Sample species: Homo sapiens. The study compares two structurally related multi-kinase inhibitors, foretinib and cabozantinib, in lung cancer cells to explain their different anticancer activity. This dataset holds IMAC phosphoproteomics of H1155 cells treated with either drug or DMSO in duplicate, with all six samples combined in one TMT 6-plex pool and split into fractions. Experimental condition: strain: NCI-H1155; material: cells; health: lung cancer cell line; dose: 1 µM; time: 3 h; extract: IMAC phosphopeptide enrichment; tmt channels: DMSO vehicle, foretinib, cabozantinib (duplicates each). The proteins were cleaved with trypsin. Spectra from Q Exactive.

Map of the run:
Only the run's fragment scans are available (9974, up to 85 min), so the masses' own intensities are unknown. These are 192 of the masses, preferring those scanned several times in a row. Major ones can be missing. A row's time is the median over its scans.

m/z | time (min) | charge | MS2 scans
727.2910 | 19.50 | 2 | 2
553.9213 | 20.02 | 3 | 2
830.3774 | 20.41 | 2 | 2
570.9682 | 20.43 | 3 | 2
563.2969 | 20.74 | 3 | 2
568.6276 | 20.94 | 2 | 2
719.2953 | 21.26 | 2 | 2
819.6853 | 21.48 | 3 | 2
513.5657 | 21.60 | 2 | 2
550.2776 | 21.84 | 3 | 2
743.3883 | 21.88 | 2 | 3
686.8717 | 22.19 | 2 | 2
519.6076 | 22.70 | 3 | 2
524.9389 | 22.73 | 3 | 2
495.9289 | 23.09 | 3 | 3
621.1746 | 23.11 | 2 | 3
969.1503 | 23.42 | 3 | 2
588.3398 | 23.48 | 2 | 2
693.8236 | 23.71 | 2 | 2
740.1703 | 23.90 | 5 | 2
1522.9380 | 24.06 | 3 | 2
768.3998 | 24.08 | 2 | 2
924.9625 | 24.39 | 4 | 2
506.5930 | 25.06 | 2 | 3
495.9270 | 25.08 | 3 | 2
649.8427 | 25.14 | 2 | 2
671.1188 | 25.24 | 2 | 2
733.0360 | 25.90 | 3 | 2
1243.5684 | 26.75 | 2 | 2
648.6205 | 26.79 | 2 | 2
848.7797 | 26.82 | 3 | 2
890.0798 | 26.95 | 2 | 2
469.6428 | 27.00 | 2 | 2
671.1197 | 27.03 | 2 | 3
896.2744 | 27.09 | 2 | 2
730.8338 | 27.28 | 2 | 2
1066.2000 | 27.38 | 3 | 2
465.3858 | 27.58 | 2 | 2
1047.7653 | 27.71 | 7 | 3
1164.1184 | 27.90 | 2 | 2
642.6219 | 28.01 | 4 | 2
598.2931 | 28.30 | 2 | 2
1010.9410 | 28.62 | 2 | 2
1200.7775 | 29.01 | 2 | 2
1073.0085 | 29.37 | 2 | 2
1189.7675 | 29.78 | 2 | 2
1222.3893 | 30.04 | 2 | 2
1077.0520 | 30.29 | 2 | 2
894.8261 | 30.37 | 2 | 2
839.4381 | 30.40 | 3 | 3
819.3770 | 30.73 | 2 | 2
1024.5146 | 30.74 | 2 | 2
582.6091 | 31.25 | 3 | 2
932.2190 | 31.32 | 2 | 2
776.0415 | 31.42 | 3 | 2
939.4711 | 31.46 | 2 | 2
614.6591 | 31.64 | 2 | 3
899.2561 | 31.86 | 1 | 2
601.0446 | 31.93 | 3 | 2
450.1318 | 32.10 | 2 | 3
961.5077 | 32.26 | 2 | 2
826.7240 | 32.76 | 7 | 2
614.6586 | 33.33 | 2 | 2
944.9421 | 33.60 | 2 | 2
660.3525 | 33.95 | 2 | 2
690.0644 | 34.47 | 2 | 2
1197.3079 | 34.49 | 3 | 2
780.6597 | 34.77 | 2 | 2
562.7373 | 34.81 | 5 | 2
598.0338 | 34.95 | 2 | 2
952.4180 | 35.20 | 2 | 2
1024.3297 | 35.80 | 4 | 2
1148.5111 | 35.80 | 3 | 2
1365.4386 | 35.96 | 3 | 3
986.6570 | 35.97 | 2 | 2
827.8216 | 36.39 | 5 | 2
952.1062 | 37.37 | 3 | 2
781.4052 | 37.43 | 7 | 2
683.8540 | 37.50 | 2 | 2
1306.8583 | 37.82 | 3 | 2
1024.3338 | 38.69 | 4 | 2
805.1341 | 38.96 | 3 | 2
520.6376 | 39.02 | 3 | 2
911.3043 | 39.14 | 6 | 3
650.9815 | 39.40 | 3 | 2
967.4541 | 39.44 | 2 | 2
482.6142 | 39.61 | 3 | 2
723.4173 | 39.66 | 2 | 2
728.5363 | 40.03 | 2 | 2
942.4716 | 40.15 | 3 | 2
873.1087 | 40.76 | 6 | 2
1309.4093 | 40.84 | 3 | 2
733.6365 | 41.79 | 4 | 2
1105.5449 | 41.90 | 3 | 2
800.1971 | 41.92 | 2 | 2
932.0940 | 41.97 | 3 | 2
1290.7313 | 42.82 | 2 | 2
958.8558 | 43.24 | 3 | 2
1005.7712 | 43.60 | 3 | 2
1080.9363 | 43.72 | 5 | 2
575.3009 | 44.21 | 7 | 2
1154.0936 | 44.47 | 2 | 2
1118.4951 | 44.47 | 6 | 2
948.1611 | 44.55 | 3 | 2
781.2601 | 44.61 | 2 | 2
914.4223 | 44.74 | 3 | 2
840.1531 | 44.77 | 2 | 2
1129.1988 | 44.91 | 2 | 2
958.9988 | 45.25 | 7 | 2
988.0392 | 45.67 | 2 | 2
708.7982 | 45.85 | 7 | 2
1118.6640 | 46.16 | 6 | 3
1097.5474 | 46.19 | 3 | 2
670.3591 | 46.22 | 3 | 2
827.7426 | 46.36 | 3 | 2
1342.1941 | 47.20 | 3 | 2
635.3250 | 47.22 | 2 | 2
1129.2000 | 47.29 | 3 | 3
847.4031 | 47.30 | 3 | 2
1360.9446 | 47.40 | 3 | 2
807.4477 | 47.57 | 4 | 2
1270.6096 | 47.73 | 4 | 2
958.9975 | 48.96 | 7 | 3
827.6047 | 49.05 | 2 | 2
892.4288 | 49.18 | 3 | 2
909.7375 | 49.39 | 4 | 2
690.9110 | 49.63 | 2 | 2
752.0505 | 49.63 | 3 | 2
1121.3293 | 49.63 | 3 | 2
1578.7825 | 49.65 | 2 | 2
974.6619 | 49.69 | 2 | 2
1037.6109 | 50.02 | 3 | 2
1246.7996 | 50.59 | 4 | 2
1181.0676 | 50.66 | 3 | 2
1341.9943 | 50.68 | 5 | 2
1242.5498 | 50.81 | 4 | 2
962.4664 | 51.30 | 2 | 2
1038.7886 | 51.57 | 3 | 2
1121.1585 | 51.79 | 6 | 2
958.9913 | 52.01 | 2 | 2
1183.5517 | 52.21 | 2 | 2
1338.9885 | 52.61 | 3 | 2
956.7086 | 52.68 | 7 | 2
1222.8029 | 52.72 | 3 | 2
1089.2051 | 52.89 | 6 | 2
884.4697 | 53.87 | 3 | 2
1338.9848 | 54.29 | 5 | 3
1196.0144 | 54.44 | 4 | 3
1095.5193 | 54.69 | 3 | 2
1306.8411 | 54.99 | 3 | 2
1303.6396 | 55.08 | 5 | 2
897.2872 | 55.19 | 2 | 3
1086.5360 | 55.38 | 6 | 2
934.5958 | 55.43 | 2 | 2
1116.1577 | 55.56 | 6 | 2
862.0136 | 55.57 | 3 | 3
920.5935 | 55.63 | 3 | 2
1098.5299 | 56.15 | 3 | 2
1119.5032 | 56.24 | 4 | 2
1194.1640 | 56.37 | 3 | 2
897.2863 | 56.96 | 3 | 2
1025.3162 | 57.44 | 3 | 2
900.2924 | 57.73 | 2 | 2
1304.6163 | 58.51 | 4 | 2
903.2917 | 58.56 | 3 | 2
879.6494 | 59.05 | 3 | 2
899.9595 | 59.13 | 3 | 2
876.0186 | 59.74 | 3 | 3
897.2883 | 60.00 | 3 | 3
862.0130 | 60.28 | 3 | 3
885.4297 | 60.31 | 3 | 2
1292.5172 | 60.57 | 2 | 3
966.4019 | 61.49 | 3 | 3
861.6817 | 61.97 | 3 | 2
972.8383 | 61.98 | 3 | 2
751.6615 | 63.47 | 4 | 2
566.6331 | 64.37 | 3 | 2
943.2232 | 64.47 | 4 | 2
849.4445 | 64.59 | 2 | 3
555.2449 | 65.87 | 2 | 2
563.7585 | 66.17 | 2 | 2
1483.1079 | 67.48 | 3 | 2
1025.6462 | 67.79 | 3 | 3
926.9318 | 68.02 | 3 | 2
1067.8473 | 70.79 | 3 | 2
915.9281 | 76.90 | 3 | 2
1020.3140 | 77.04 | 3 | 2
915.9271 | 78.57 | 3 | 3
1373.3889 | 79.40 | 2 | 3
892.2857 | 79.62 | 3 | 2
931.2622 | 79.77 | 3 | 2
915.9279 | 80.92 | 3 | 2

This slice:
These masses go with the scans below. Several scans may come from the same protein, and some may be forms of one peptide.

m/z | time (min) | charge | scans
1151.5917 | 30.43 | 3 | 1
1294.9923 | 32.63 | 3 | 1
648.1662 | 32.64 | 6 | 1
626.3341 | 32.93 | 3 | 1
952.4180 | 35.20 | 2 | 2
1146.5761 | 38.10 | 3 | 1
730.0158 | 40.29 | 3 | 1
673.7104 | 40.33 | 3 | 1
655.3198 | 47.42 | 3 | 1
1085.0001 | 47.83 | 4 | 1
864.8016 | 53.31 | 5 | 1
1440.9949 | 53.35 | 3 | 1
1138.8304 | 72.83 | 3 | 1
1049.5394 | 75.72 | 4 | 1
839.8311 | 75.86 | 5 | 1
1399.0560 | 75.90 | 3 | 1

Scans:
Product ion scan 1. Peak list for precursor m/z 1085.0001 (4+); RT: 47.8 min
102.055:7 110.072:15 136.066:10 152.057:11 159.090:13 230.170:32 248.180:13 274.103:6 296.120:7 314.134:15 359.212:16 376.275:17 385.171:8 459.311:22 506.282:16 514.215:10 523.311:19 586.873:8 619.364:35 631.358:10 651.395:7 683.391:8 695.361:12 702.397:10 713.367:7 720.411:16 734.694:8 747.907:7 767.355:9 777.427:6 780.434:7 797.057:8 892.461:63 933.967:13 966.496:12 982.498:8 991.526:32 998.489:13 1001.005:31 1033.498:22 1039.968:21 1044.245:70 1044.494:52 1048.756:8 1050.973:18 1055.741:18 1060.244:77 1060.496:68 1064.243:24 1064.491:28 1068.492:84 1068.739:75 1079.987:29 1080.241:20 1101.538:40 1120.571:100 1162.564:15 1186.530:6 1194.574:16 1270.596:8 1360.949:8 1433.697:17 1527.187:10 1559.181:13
Labelled peaks: 102.055: Imm-E; 110.072: Imm-H; 159.090: Imm-W; 230.170: whole tag; 274.103: internal-TGD; 314.134: internal-PTD; 359.212: b1; 376.275: y1; 385.171: internal-PTDA; 459.311: y2-64; 506.282: b2; 514.215: internal-PTDAE; 523.311: y2; 619.364: b3; 631.358: y4-64; 651.395: y8-64(2+); 683.391: y8(2+); 695.361: y4; 702.397: b4-18; 720.411: b4; 747.907: y9(2+); 767.355: y15(3+); 777.427: b5; 892.461: b6; 991.526: b7; 1068.492: prec-64(4+); 1068.739: prec-64(4+) isotope; 1079.987: prec-18(4+); 1080.241: prec-17(4+); 1101.538: y15-98(2+); 1120.571: b8; 1194.574: y16-98(2+); 1433.697: b11
Candidate: (tmt)-EFITGDVEPTDAESEWHS(ph)ENEEEEK(tmt)LAGDM(ox)K(tmt) picked at isotope +2 (fairly confident, 85%); (tmt)-EFITGDVEPTDAES(ph)EWHSENEEEEK(tmt)LAGDM(ox)K(tmt) picked at isotope +2 (doubtful, 10%)
Too few site-determining ions to place the modification firmly.
From: Nucleosome assembly protein 1-like 4 (NAP1L4, Q99733)

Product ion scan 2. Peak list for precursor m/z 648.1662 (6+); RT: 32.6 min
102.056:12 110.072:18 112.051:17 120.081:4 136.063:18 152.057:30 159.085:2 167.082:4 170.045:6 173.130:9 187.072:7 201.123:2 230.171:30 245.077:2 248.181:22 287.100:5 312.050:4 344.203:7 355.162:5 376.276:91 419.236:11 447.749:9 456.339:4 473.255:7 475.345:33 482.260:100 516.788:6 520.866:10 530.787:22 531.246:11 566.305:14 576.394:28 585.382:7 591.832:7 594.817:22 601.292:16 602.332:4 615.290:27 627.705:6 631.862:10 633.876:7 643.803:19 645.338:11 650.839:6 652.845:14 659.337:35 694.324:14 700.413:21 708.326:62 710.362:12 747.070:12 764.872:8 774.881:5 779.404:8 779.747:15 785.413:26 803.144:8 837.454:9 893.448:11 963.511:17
Labelled peaks: 102.056: Imm-E; 110.072: Imm-H; 173.130: internal-TV-28; 187.072: internal-GE; 201.123: internal-TV; 230.171: whole tag; 245.077: internal-ED; 355.162: internal-PAGE; 376.276: y1; 419.236: b5(2+); 447.749: b6(2+); 456.339: b2; 475.345: y2; 482.260: b7-98(2+); 530.787: b8-98(2+); 531.246: b7(2+); 566.305: b9-98(2+); 576.394: y3; 585.382: b3; 594.817: b10-98(2+); 602.332: internal-EDK(tmt); 615.290: b9(2+); 643.803: b10(2+); 659.337: b11-98(2+); 700.413: b4; 708.326: b11(2+); 747.070: y13(3+); 764.872: b12(2+); 785.413: y14(3+); 963.511: b7-98
Candidate: (tmt)-ILEDHGS(ph)PAGEIDDEDK(tmt)DK(tmt)DETETVK(tmt) picked at isotope +2 (confident, 99%)
From: Pericentriolar material 1 protein (PCM1, Q15154)

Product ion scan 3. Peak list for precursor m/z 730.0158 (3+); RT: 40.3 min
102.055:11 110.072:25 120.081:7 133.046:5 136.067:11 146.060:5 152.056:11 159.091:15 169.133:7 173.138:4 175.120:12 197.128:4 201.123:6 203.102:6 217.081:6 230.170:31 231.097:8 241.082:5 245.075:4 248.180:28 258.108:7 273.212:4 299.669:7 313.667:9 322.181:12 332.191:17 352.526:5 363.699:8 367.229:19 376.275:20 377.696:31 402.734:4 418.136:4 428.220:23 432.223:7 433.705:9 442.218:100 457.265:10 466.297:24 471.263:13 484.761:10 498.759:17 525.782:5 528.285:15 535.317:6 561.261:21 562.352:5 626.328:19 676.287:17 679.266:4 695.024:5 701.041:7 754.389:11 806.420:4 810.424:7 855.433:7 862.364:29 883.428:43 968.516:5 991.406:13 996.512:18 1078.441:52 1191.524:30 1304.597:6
Labelled peaks: 102.055: Imm-E; 110.072: Imm-H; 159.091: Imm-W; 175.120: y1; 230.170: whole tag; 367.229: b1; 432.223: y3; 433.705: b5-18(2+); 466.297: b2; 561.261: y4; 676.287: y5; 862.364: y6; 991.406: y7; 1078.441: y8; 1191.524: y9; 1304.597: y10
Candidate: [+229.1629]-HVC[+58.0055]QEIISEWDEQER (fairly confident, 90%)
From: Midasin (MDN1, Q9NU22)

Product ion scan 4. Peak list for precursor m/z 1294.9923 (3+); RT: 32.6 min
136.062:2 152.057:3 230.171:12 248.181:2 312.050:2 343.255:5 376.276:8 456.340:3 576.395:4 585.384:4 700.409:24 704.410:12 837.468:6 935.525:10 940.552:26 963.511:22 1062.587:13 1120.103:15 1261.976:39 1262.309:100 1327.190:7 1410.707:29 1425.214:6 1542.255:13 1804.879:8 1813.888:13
Labelled peaks: 230.171: whole tag; 343.255: b1; 376.276: y1; 456.340: b2; 576.395: y3; 585.384: b3; 700.409: b4; 704.410: y8(2+); 837.468: b5; 935.525: y6; 940.552: y10(2+); 963.511: b7-98; 1062.587: y12(2+); 1120.103: y13(2+); 1327.190: y17(2+)
Candidate: (tmt)-ILEDHGS(ph)PAGEIDDEDK(tmt)DK(tmt)DETETVK(tmt) picked at isotope +1 (confident, 99%)
From: Pericentriolar material 1 protein (PCM1, Q15154)

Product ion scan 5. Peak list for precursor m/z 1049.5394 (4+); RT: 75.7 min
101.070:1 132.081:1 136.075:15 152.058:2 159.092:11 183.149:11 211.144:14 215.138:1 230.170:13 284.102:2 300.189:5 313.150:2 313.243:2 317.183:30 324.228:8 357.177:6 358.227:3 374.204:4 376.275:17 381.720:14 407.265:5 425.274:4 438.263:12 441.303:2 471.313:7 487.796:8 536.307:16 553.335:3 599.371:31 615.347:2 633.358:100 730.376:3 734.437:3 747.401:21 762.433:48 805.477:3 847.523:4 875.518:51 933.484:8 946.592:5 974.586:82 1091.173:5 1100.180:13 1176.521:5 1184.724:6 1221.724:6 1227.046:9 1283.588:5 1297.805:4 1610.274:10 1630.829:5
Labelled peaks: 101.070: Imm-Q; 136.075: Imm-Y; 159.092: Imm-W; 183.149: internal-PI-28; 211.144: internal-PI; 215.138: internal-LT; 230.170: whole tag; 324.228: internal-PIL; 358.227: b2; 376.275: y1; 425.274: internal-PILT; 471.313: b3; 553.335: internal-PILTQ; 599.371: b4; 730.376: y4-18; 734.437: a5; 762.433: b5; 847.523: a6; 875.518: b6; 946.592: a7; 974.586: b7; 1091.173: b16-18(2+); 1100.180: b16(2+); 1184.724: b9; 1221.724: b18(2+); 1297.805: b10; 1630.829: b25(2+)
Candidate: [+229.1629]-GALQYLVPILTQTLTK[+229.1629]QDENDDDDDWNPC[+58.0055]K[+229.1629] picked at isotope +1 (fairly confident, 85%); something else (doubtful, 15%)
From: Importin subunit beta-1 (KPNB1, Q14974)

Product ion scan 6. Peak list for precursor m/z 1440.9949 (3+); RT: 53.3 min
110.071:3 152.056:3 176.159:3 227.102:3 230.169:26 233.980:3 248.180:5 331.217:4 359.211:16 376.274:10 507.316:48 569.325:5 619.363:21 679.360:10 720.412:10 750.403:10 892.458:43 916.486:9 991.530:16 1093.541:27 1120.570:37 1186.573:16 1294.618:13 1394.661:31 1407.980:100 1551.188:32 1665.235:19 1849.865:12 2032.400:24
Labelled peaks: 110.071: Imm-H; 227.102: internal-EP; 230.169: whole tag; 331.217: a1; 359.211: b1; 376.274: y1; 507.316: y2; 619.363: b3; 679.360: y4; 720.412: b4; 750.403: y5; 892.458: b6; 991.530: b7; 1093.541: y15-98(2+); 1120.570: b8; 1186.573: y16-98(2+); 1294.618: y18-98(2+); 1394.661: y20-98(2+); 1849.865: b15
Candidate: (tmt)-EFITGDVEPTDAESEWHS(ph)ENEEEEK(tmt)LAGDMK(tmt) picked at isotope +2 (fairly confident, 85%); something else (doubtful, 15%)
From: Nucleosome assembly protein 1-like 4 (NAP1L4, Q99733)

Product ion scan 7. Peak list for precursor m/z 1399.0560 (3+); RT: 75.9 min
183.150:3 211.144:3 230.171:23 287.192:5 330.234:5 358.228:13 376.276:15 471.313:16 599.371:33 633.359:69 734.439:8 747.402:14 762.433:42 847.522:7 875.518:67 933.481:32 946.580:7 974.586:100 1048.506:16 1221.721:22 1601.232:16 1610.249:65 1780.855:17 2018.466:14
Labelled peaks: 183.150: internal-PI-28; 211.144: internal-PI; 230.171: whole tag; 287.192: b1; 330.234: a2; 358.228: b2; 376.276: y1; 471.313: b3; 599.371: b4; 734.439: a5; 762.433: b5; 847.522: a6; 875.518: b6; 974.586: b7; 1221.721: b18(2+)
Candidate: [+229.1629]-GALQYLVPILTQTLTK[+229.1629]QDENDDDDDWNPC[+58.0055]K[+229.1629] picked at isotope +1 (leaning, 75%); [+229.1629]-GALQYLVPILTQTLTK[+229.1629]QDEN[+0.9840]DDDDDWNPC[+58.0055]K[+229.1629] (doubtful, 5%); [+229.1629]-GALQYLVPILTQTLTK[+229.1629]QDENDDDDDWN[+0.9840]PC[+58.0055]K[+229.1629] (doubtful, 5%)
Deamidation and a 13C precursor both add about 1 Da.
From: Importin subunit beta-1 (KPNB1, Q14974)

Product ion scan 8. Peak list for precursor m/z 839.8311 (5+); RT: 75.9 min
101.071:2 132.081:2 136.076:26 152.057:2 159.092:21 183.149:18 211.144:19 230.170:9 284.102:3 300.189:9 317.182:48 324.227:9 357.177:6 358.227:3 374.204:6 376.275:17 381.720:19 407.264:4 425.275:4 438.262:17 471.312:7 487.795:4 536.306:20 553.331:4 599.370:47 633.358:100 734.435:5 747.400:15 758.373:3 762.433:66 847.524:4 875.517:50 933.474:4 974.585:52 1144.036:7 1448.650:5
Labelled peaks: 101.071: Imm-Q; 136.076: Imm-Y; 159.092: Imm-W; 183.149: internal-PI-28; 211.144: internal-PI; 230.170: whole tag; 324.227: internal-PIL; 358.227: b2; 376.275: y1; 425.275: internal-PILT; 471.312: b3; 553.331: internal-PILTQ; 599.370: b4; 734.435: a5; 762.433: b5; 847.524: a6; 875.517: b6; 974.585: b7
Candidate: [+229.1629]-GALQYLVPILTQTLTK[+229.1629]QDENDDDDDWNPC[+58.0055]K[+229.1629] picked at isotope +1 (tentative, 45%); [+229.1629]-GALQYLVPILTQTLTK[+229.1629]QDEN[+0.9840]DDDDDWNPC[+58.0055]K[+229.1629] (doubtful, 5%); something else (tentative, 50%)
Deamidation and a 13C precursor both add about 1 Da.
From: Importin subunit beta-1 (KPNB1, Q14974), if the peptide is right

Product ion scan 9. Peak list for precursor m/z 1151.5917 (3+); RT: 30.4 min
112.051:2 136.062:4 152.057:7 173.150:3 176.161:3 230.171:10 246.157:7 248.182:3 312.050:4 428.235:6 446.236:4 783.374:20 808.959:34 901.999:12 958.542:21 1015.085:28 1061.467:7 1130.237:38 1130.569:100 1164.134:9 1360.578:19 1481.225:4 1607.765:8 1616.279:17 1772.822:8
Labelled peaks: 230.171: whole tag; 246.157: y2; 428.235: b2-64; 446.236: y4; 783.374: y7; 1061.467: y9; 1360.578: y12; 1772.822: y15
Candidate: (tmt)-M(ox)DK(tmt)EETK(tmt)DWILPSDYDHAEAEAR (fairly confident, 90%)
From: Calumenin (CALU, O43852)

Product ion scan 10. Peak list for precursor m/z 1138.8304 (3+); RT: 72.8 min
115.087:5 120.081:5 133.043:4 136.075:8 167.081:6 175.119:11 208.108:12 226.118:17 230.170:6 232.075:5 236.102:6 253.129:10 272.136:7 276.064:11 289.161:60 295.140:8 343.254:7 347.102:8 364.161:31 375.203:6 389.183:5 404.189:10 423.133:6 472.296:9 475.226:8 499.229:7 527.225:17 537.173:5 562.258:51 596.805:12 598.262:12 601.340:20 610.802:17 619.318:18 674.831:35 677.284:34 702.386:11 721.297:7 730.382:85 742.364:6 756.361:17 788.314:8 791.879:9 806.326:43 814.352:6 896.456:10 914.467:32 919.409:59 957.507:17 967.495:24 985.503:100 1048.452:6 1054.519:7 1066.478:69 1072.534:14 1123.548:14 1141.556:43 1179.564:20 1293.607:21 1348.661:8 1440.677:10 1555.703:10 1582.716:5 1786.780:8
Labelled peaks: 120.081: Imm-F; 136.075: Imm-Y; 175.119: y1; 226.118: internal-PQ; 230.170: whole tag; 272.136: y2-17; 289.161: y2; 343.254: b1; 375.203: internal-FNL; 389.183: internal-PQY; 404.189: y3; 472.296: b2; 475.226: y4; 562.258: y5; 601.340: b3; 677.284: y6; 702.386: a4; 730.382: b4; 788.314: y7-18; 806.326: y7; 896.456: b6-18; 914.467: b6; 919.409: y8; 957.507: a7; 967.495: b7-18; 985.503: b7; 1054.519: b8-18; 1066.478: y9; 1072.534: b8; 1141.556: b9-98; 1179.564: y10; 1293.607: y11; 1440.677: y12; 1555.703: y13
Candidate: [+229.1629]-LEEEPSASS[+79.9663]PQYAC[+58.0055]DFNLFLEDSADNR (fairly confident, 90%)
From: DNA excision repair protein ERCC-6-like (ERCC6L, Q2NKX8)

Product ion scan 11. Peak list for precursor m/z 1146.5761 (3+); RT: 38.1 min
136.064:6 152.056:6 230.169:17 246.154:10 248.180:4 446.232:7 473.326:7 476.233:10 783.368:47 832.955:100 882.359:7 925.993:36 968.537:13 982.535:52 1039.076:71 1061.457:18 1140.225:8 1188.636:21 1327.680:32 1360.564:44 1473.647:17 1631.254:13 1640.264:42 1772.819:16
Labelled peaks: 230.169: whole tag; 246.154: y2; 446.232: y4; 476.233: b2; 783.368: y7; 832.955: b8(2+); 925.993: b9(2+); 982.535: b10(2+); 1039.076: b11(2+); 1061.457: y9; 1188.636: b14(2+); 1327.680: b16(2+); 1360.564: y12; 1473.647: y13; 1772.819: y15
Candidate: (tmt)-MDK(tmt)EETK(tmt)DWILPSDYDHAEAEAR picked at isotope +1 (fairly confident, 90%)
From: Calumenin (CALU, O43852)

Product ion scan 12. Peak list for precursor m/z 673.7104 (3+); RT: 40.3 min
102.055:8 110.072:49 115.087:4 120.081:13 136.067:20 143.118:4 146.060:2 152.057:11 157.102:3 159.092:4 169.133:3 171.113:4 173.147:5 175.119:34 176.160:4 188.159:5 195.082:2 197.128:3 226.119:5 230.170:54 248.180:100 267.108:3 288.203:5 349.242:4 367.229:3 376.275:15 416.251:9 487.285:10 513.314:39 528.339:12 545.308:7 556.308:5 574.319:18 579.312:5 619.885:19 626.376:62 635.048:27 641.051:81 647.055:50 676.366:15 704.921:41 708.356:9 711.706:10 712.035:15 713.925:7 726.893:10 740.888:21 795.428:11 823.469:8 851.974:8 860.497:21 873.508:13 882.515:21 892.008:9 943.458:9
Labelled peaks: 159.092: Imm-W; 175.119: y1; 230.170: whole tag; 288.203: y2; 416.251: b1; 487.285: b2; 513.314: y4; 556.308: b3-18; 574.319: b3; 619.885: b7(2+); 641.051: prec-98(3+); 704.921: b9-98(2+)
Candidate: (tmt)-WASPPLK(tmt)TS(ph)PQLR (fairly confident, 95%)
From: Histone-lysine N-methyltransferase 2B (KMT2B, Q9UMN6)

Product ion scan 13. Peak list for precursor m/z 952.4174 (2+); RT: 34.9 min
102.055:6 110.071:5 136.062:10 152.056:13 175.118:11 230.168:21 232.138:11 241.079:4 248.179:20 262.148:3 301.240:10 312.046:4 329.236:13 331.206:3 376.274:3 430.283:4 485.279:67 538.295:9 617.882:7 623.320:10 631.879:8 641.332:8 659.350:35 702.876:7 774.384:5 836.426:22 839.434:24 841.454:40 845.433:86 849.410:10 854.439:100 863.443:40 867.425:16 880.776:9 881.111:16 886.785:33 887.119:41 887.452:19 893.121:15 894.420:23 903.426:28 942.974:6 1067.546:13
Labelled peaks: 102.055: Imm-E; 175.118: y1; 230.168: whole tag; 232.138: y2; 301.240: a1; 329.236: b1; 331.206: y3; 430.283: b2; 485.279: y5; 641.332: y7-98; 659.350: b4; 841.454: b6-98; 867.425: y9-98; 903.426: prec-98(2+); 1067.546: b8-98
Candidate: (tmt)-VTNDIS(ph)PESS(ph)PGVGR (fairly confident, 90%); (tmt)-VTNDIS(ph)PES(ph)SPGVGR (doubtful, 5%)
Too few site-determining ions to place the modification firmly.
From: Pericentriolar material 1 protein (PCM1, Q15154)

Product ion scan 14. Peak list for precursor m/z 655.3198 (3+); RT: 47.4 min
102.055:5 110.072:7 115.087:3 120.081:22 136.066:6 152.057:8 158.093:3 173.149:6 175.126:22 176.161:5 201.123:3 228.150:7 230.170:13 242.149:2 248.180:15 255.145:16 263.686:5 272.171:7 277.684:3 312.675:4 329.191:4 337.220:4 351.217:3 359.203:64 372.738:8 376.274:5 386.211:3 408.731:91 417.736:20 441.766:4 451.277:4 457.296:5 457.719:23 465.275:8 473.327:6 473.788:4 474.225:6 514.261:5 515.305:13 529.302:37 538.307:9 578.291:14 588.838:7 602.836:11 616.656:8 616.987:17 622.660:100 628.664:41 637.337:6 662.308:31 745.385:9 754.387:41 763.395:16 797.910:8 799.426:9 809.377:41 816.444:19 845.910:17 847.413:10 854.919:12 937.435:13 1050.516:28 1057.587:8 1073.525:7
Labelled peaks: 120.081: Imm-F; 158.093: y1-17; 228.150: b2-98(2+); 230.170: whole tag; 242.149: internal-LQ; 255.145: y2-17; 272.171: y2; 277.684: b3-98(2+); 351.217: b4-98(2+); 359.203: y3; 408.731: b5-98(2+); 457.719: b5(2+); 465.275: b6-98(2+); 474.225: y4; 514.261: b6(2+); 529.302: b7-98(2+); 578.291: b7(2+); 602.836: b8-98(2+); 622.660: prec-98(3+); 662.308: y6; 754.387: b11-98(2+); 797.910: b12-98(2+); 809.377: y7; 937.435: y8; 1050.516: y9; 1057.587: b7-98
Candidate: (tmt)-S(ph)RVFDLQFSTDSPR (confident, 99%)
From: Condensin complex subunit 2 (NCAPH, Q15003)

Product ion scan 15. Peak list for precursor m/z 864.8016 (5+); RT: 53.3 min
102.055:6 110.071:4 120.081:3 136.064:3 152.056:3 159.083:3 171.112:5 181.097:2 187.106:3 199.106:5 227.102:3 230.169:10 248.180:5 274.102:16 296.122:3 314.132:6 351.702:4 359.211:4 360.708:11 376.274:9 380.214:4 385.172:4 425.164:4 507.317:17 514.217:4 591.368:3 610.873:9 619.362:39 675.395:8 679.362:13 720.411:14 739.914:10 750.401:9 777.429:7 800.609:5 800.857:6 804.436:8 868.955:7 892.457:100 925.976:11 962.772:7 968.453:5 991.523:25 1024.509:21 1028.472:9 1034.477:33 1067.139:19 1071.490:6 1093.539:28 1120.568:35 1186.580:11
Labelled peaks: 102.055: Imm-E; 110.071: Imm-H; 120.081: Imm-F; 171.112: internal-PT-28; 181.097: internal-PT-18; 199.106: internal-PT; 227.102: internal-EP; 230.169: whole tag; 274.102: internal-TGD; 296.122: internal-PTD-18; 314.132: internal-PTD; 359.211: b1; 376.274: y1; 385.172: internal-PTDA; 507.317: y2; 591.368: a3; 610.873: y7(2+); 619.362: b3; 675.395: y8(2+); 679.362: y4; 720.411: b4; 739.914: y9(2+); 750.401: y5; 777.429: b5; 804.436: y10(2+); 868.955: y11(2+); 892.457: b6; 925.976: y12(2+); 962.772: y20(3+); 991.523: b7; 1067.139: y23(3+); 1093.539: y15-98(2+); 1120.568: b8; 1186.580: y16-98(2+)
Candidate: (tmt)-EFITGDVEPTDAESEWHS(ph)ENEEEEK(tmt)LAGDMK(tmt) picked at isotope +1 (fairly confident, 90%); (tmt)-EFITGDVEPTDAES(ph)EWHSENEEEEK(tmt)LAGDMK(tmt) picked at isotope +1 (doubtful, 5%)
Too few site-determining ions to place the modification firmly.
From: Nucleosome assembly protein 1-like 4 (NAP1L4, Q99733)

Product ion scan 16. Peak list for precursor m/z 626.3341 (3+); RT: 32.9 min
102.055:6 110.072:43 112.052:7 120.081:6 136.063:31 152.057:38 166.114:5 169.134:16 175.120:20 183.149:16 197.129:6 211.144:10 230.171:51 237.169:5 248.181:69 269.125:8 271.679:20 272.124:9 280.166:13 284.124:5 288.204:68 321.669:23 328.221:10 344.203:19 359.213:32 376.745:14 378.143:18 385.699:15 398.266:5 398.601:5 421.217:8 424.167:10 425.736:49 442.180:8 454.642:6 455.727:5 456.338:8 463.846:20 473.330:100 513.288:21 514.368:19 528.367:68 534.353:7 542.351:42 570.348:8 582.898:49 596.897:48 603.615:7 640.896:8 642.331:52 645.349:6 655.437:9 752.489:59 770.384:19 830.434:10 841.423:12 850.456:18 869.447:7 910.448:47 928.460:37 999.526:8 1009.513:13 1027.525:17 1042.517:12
Labelled peaks: 102.055: Imm-E; 169.134: internal-VP-28; 183.149: internal-PL-28; 197.129: internal-VP; 211.144: internal-PL; 230.171: whole tag; 237.169: y2(2+); 271.679: y3-98(2+); 284.124: internal-PGE; 328.221: y4-98(2+); 359.213: b1; 376.745: y5-98(2+); 378.143: internal-PLS(ph); 425.736: y5(2+); 473.330: y2; 513.288: b3; 542.351: y3-98; 642.331: b4; 655.437: y4-98; 752.489: y5-98; 770.384: b5; 841.423: b6; 850.456: y5; 910.448: b7-18; 928.460: b7; 999.526: a8; 1009.513: b8-18; 1027.525: b8
Candidate: (tmt)-EPGEQASVPLS(ph)PK(tmt) (confident, 99%)
From: Huntingtin (HTT, P42858)

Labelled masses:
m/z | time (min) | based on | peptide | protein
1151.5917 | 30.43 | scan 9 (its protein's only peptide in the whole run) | (tmt)-M(ox)DK(tmt)EETK(tmt)DWILPSDYDHAEAEAR | CALU (rests on one peptide)
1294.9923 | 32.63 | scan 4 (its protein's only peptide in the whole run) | (tmt)-ILEDHGS(ph)PAGEIDDEDK(tmt)DK(tmt)DETETVK(tmt) picked at isotope +1 | PCM1 (rests on one peptide)
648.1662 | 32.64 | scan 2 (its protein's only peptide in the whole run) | (tmt)-ILEDHGS(ph)PAGEIDDEDK(tmt)DK(tmt)DETETVK(tmt) picked at isotope +2 | PCM1 (rests on one peptide)
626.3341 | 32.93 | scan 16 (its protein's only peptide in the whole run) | (tmt)-EPGEQASVPLS(ph)PK(tmt) | HTT (rests on one peptide)
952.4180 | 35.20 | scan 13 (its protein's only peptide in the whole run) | (tmt)-VTNDIS(ph)PESS(ph)PGVGR (site uncertain) | PCM1 (rests on one peptide)
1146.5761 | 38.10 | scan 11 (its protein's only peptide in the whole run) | (tmt)-MDK(tmt)EETK(tmt)DWILPSDYDHAEAEAR picked at isotope +1 | CALU (rests on one peptide)
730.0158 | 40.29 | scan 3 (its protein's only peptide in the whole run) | [+229.1629]-HVC[+58.0055]QEIISEWDEQER | MDN1 (rests on one peptide)
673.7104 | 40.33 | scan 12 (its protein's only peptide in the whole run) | (tmt)-WASPPLK(tmt)TS(ph)PQLR | KMT2B (rests on one peptide)
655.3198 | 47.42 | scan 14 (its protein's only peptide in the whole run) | (tmt)-S(ph)RVFDLQFSTDSPR | NCAPH (rests on one peptide)
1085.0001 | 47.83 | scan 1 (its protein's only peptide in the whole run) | (tmt)-EFITGDVEPTDAESEWHS(ph)ENEEEEK(tmt)LAGDM(ox)K(tmt) picked at isotope +2 (site uncertain) | NAP1L4 (rests on one peptide)
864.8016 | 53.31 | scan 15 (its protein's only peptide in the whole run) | (tmt)-EFITGDVEPTDAESEWHS(ph)ENEEEEK(tmt)LAGDMK(tmt) picked at isotope +1 (site uncertain) | NAP1L4 (rests on one peptide)
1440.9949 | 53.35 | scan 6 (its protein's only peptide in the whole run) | (tmt)-EFITGDVEPTDAESEWHS(ph)ENEEEEK(tmt)LAGDMK(tmt) picked at isotope +2 | NAP1L4 (rests on one peptide)
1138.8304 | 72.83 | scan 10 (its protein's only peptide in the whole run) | [+229.1629]-LEEEPSASS[+79.9663]PQYAC[+58.0055]DFNLFLEDSADNR | ERCC6L (rests on one peptide)
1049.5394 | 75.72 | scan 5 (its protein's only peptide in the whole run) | [+229.1629]-GALQYLVPILTQTLTK[+229.1629]QDENDDDDDWNPC[+58.0055]K[+229.1629] picked at isotope +1 | KPNB1 (rests on one peptide)
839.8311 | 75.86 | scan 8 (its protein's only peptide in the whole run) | [+229.1629]-GALQYLVPILTQTLTK[+229.1629]QDENDDDDDWNPC[+58.0055]K[+229.1629] picked at isotope +1 (only a guess) | KPNB1, if the peptide is right (rests on one peptide)
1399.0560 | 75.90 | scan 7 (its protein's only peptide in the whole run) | [+229.1629]-GALQYLVPILTQTLTK[+229.1629]QDENDDDDDWNPC[+58.0055]K[+229.1629] picked at isotope +1 (uncertain) | KPNB1 (rests on one peptide)

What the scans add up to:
- Scans 2, 4 and 13: 2 peptides of Pericentriolar material 1 protein (PCM1, Q15154). These scans cover residues 60-74 and 1724-1749 of its 2024 residues.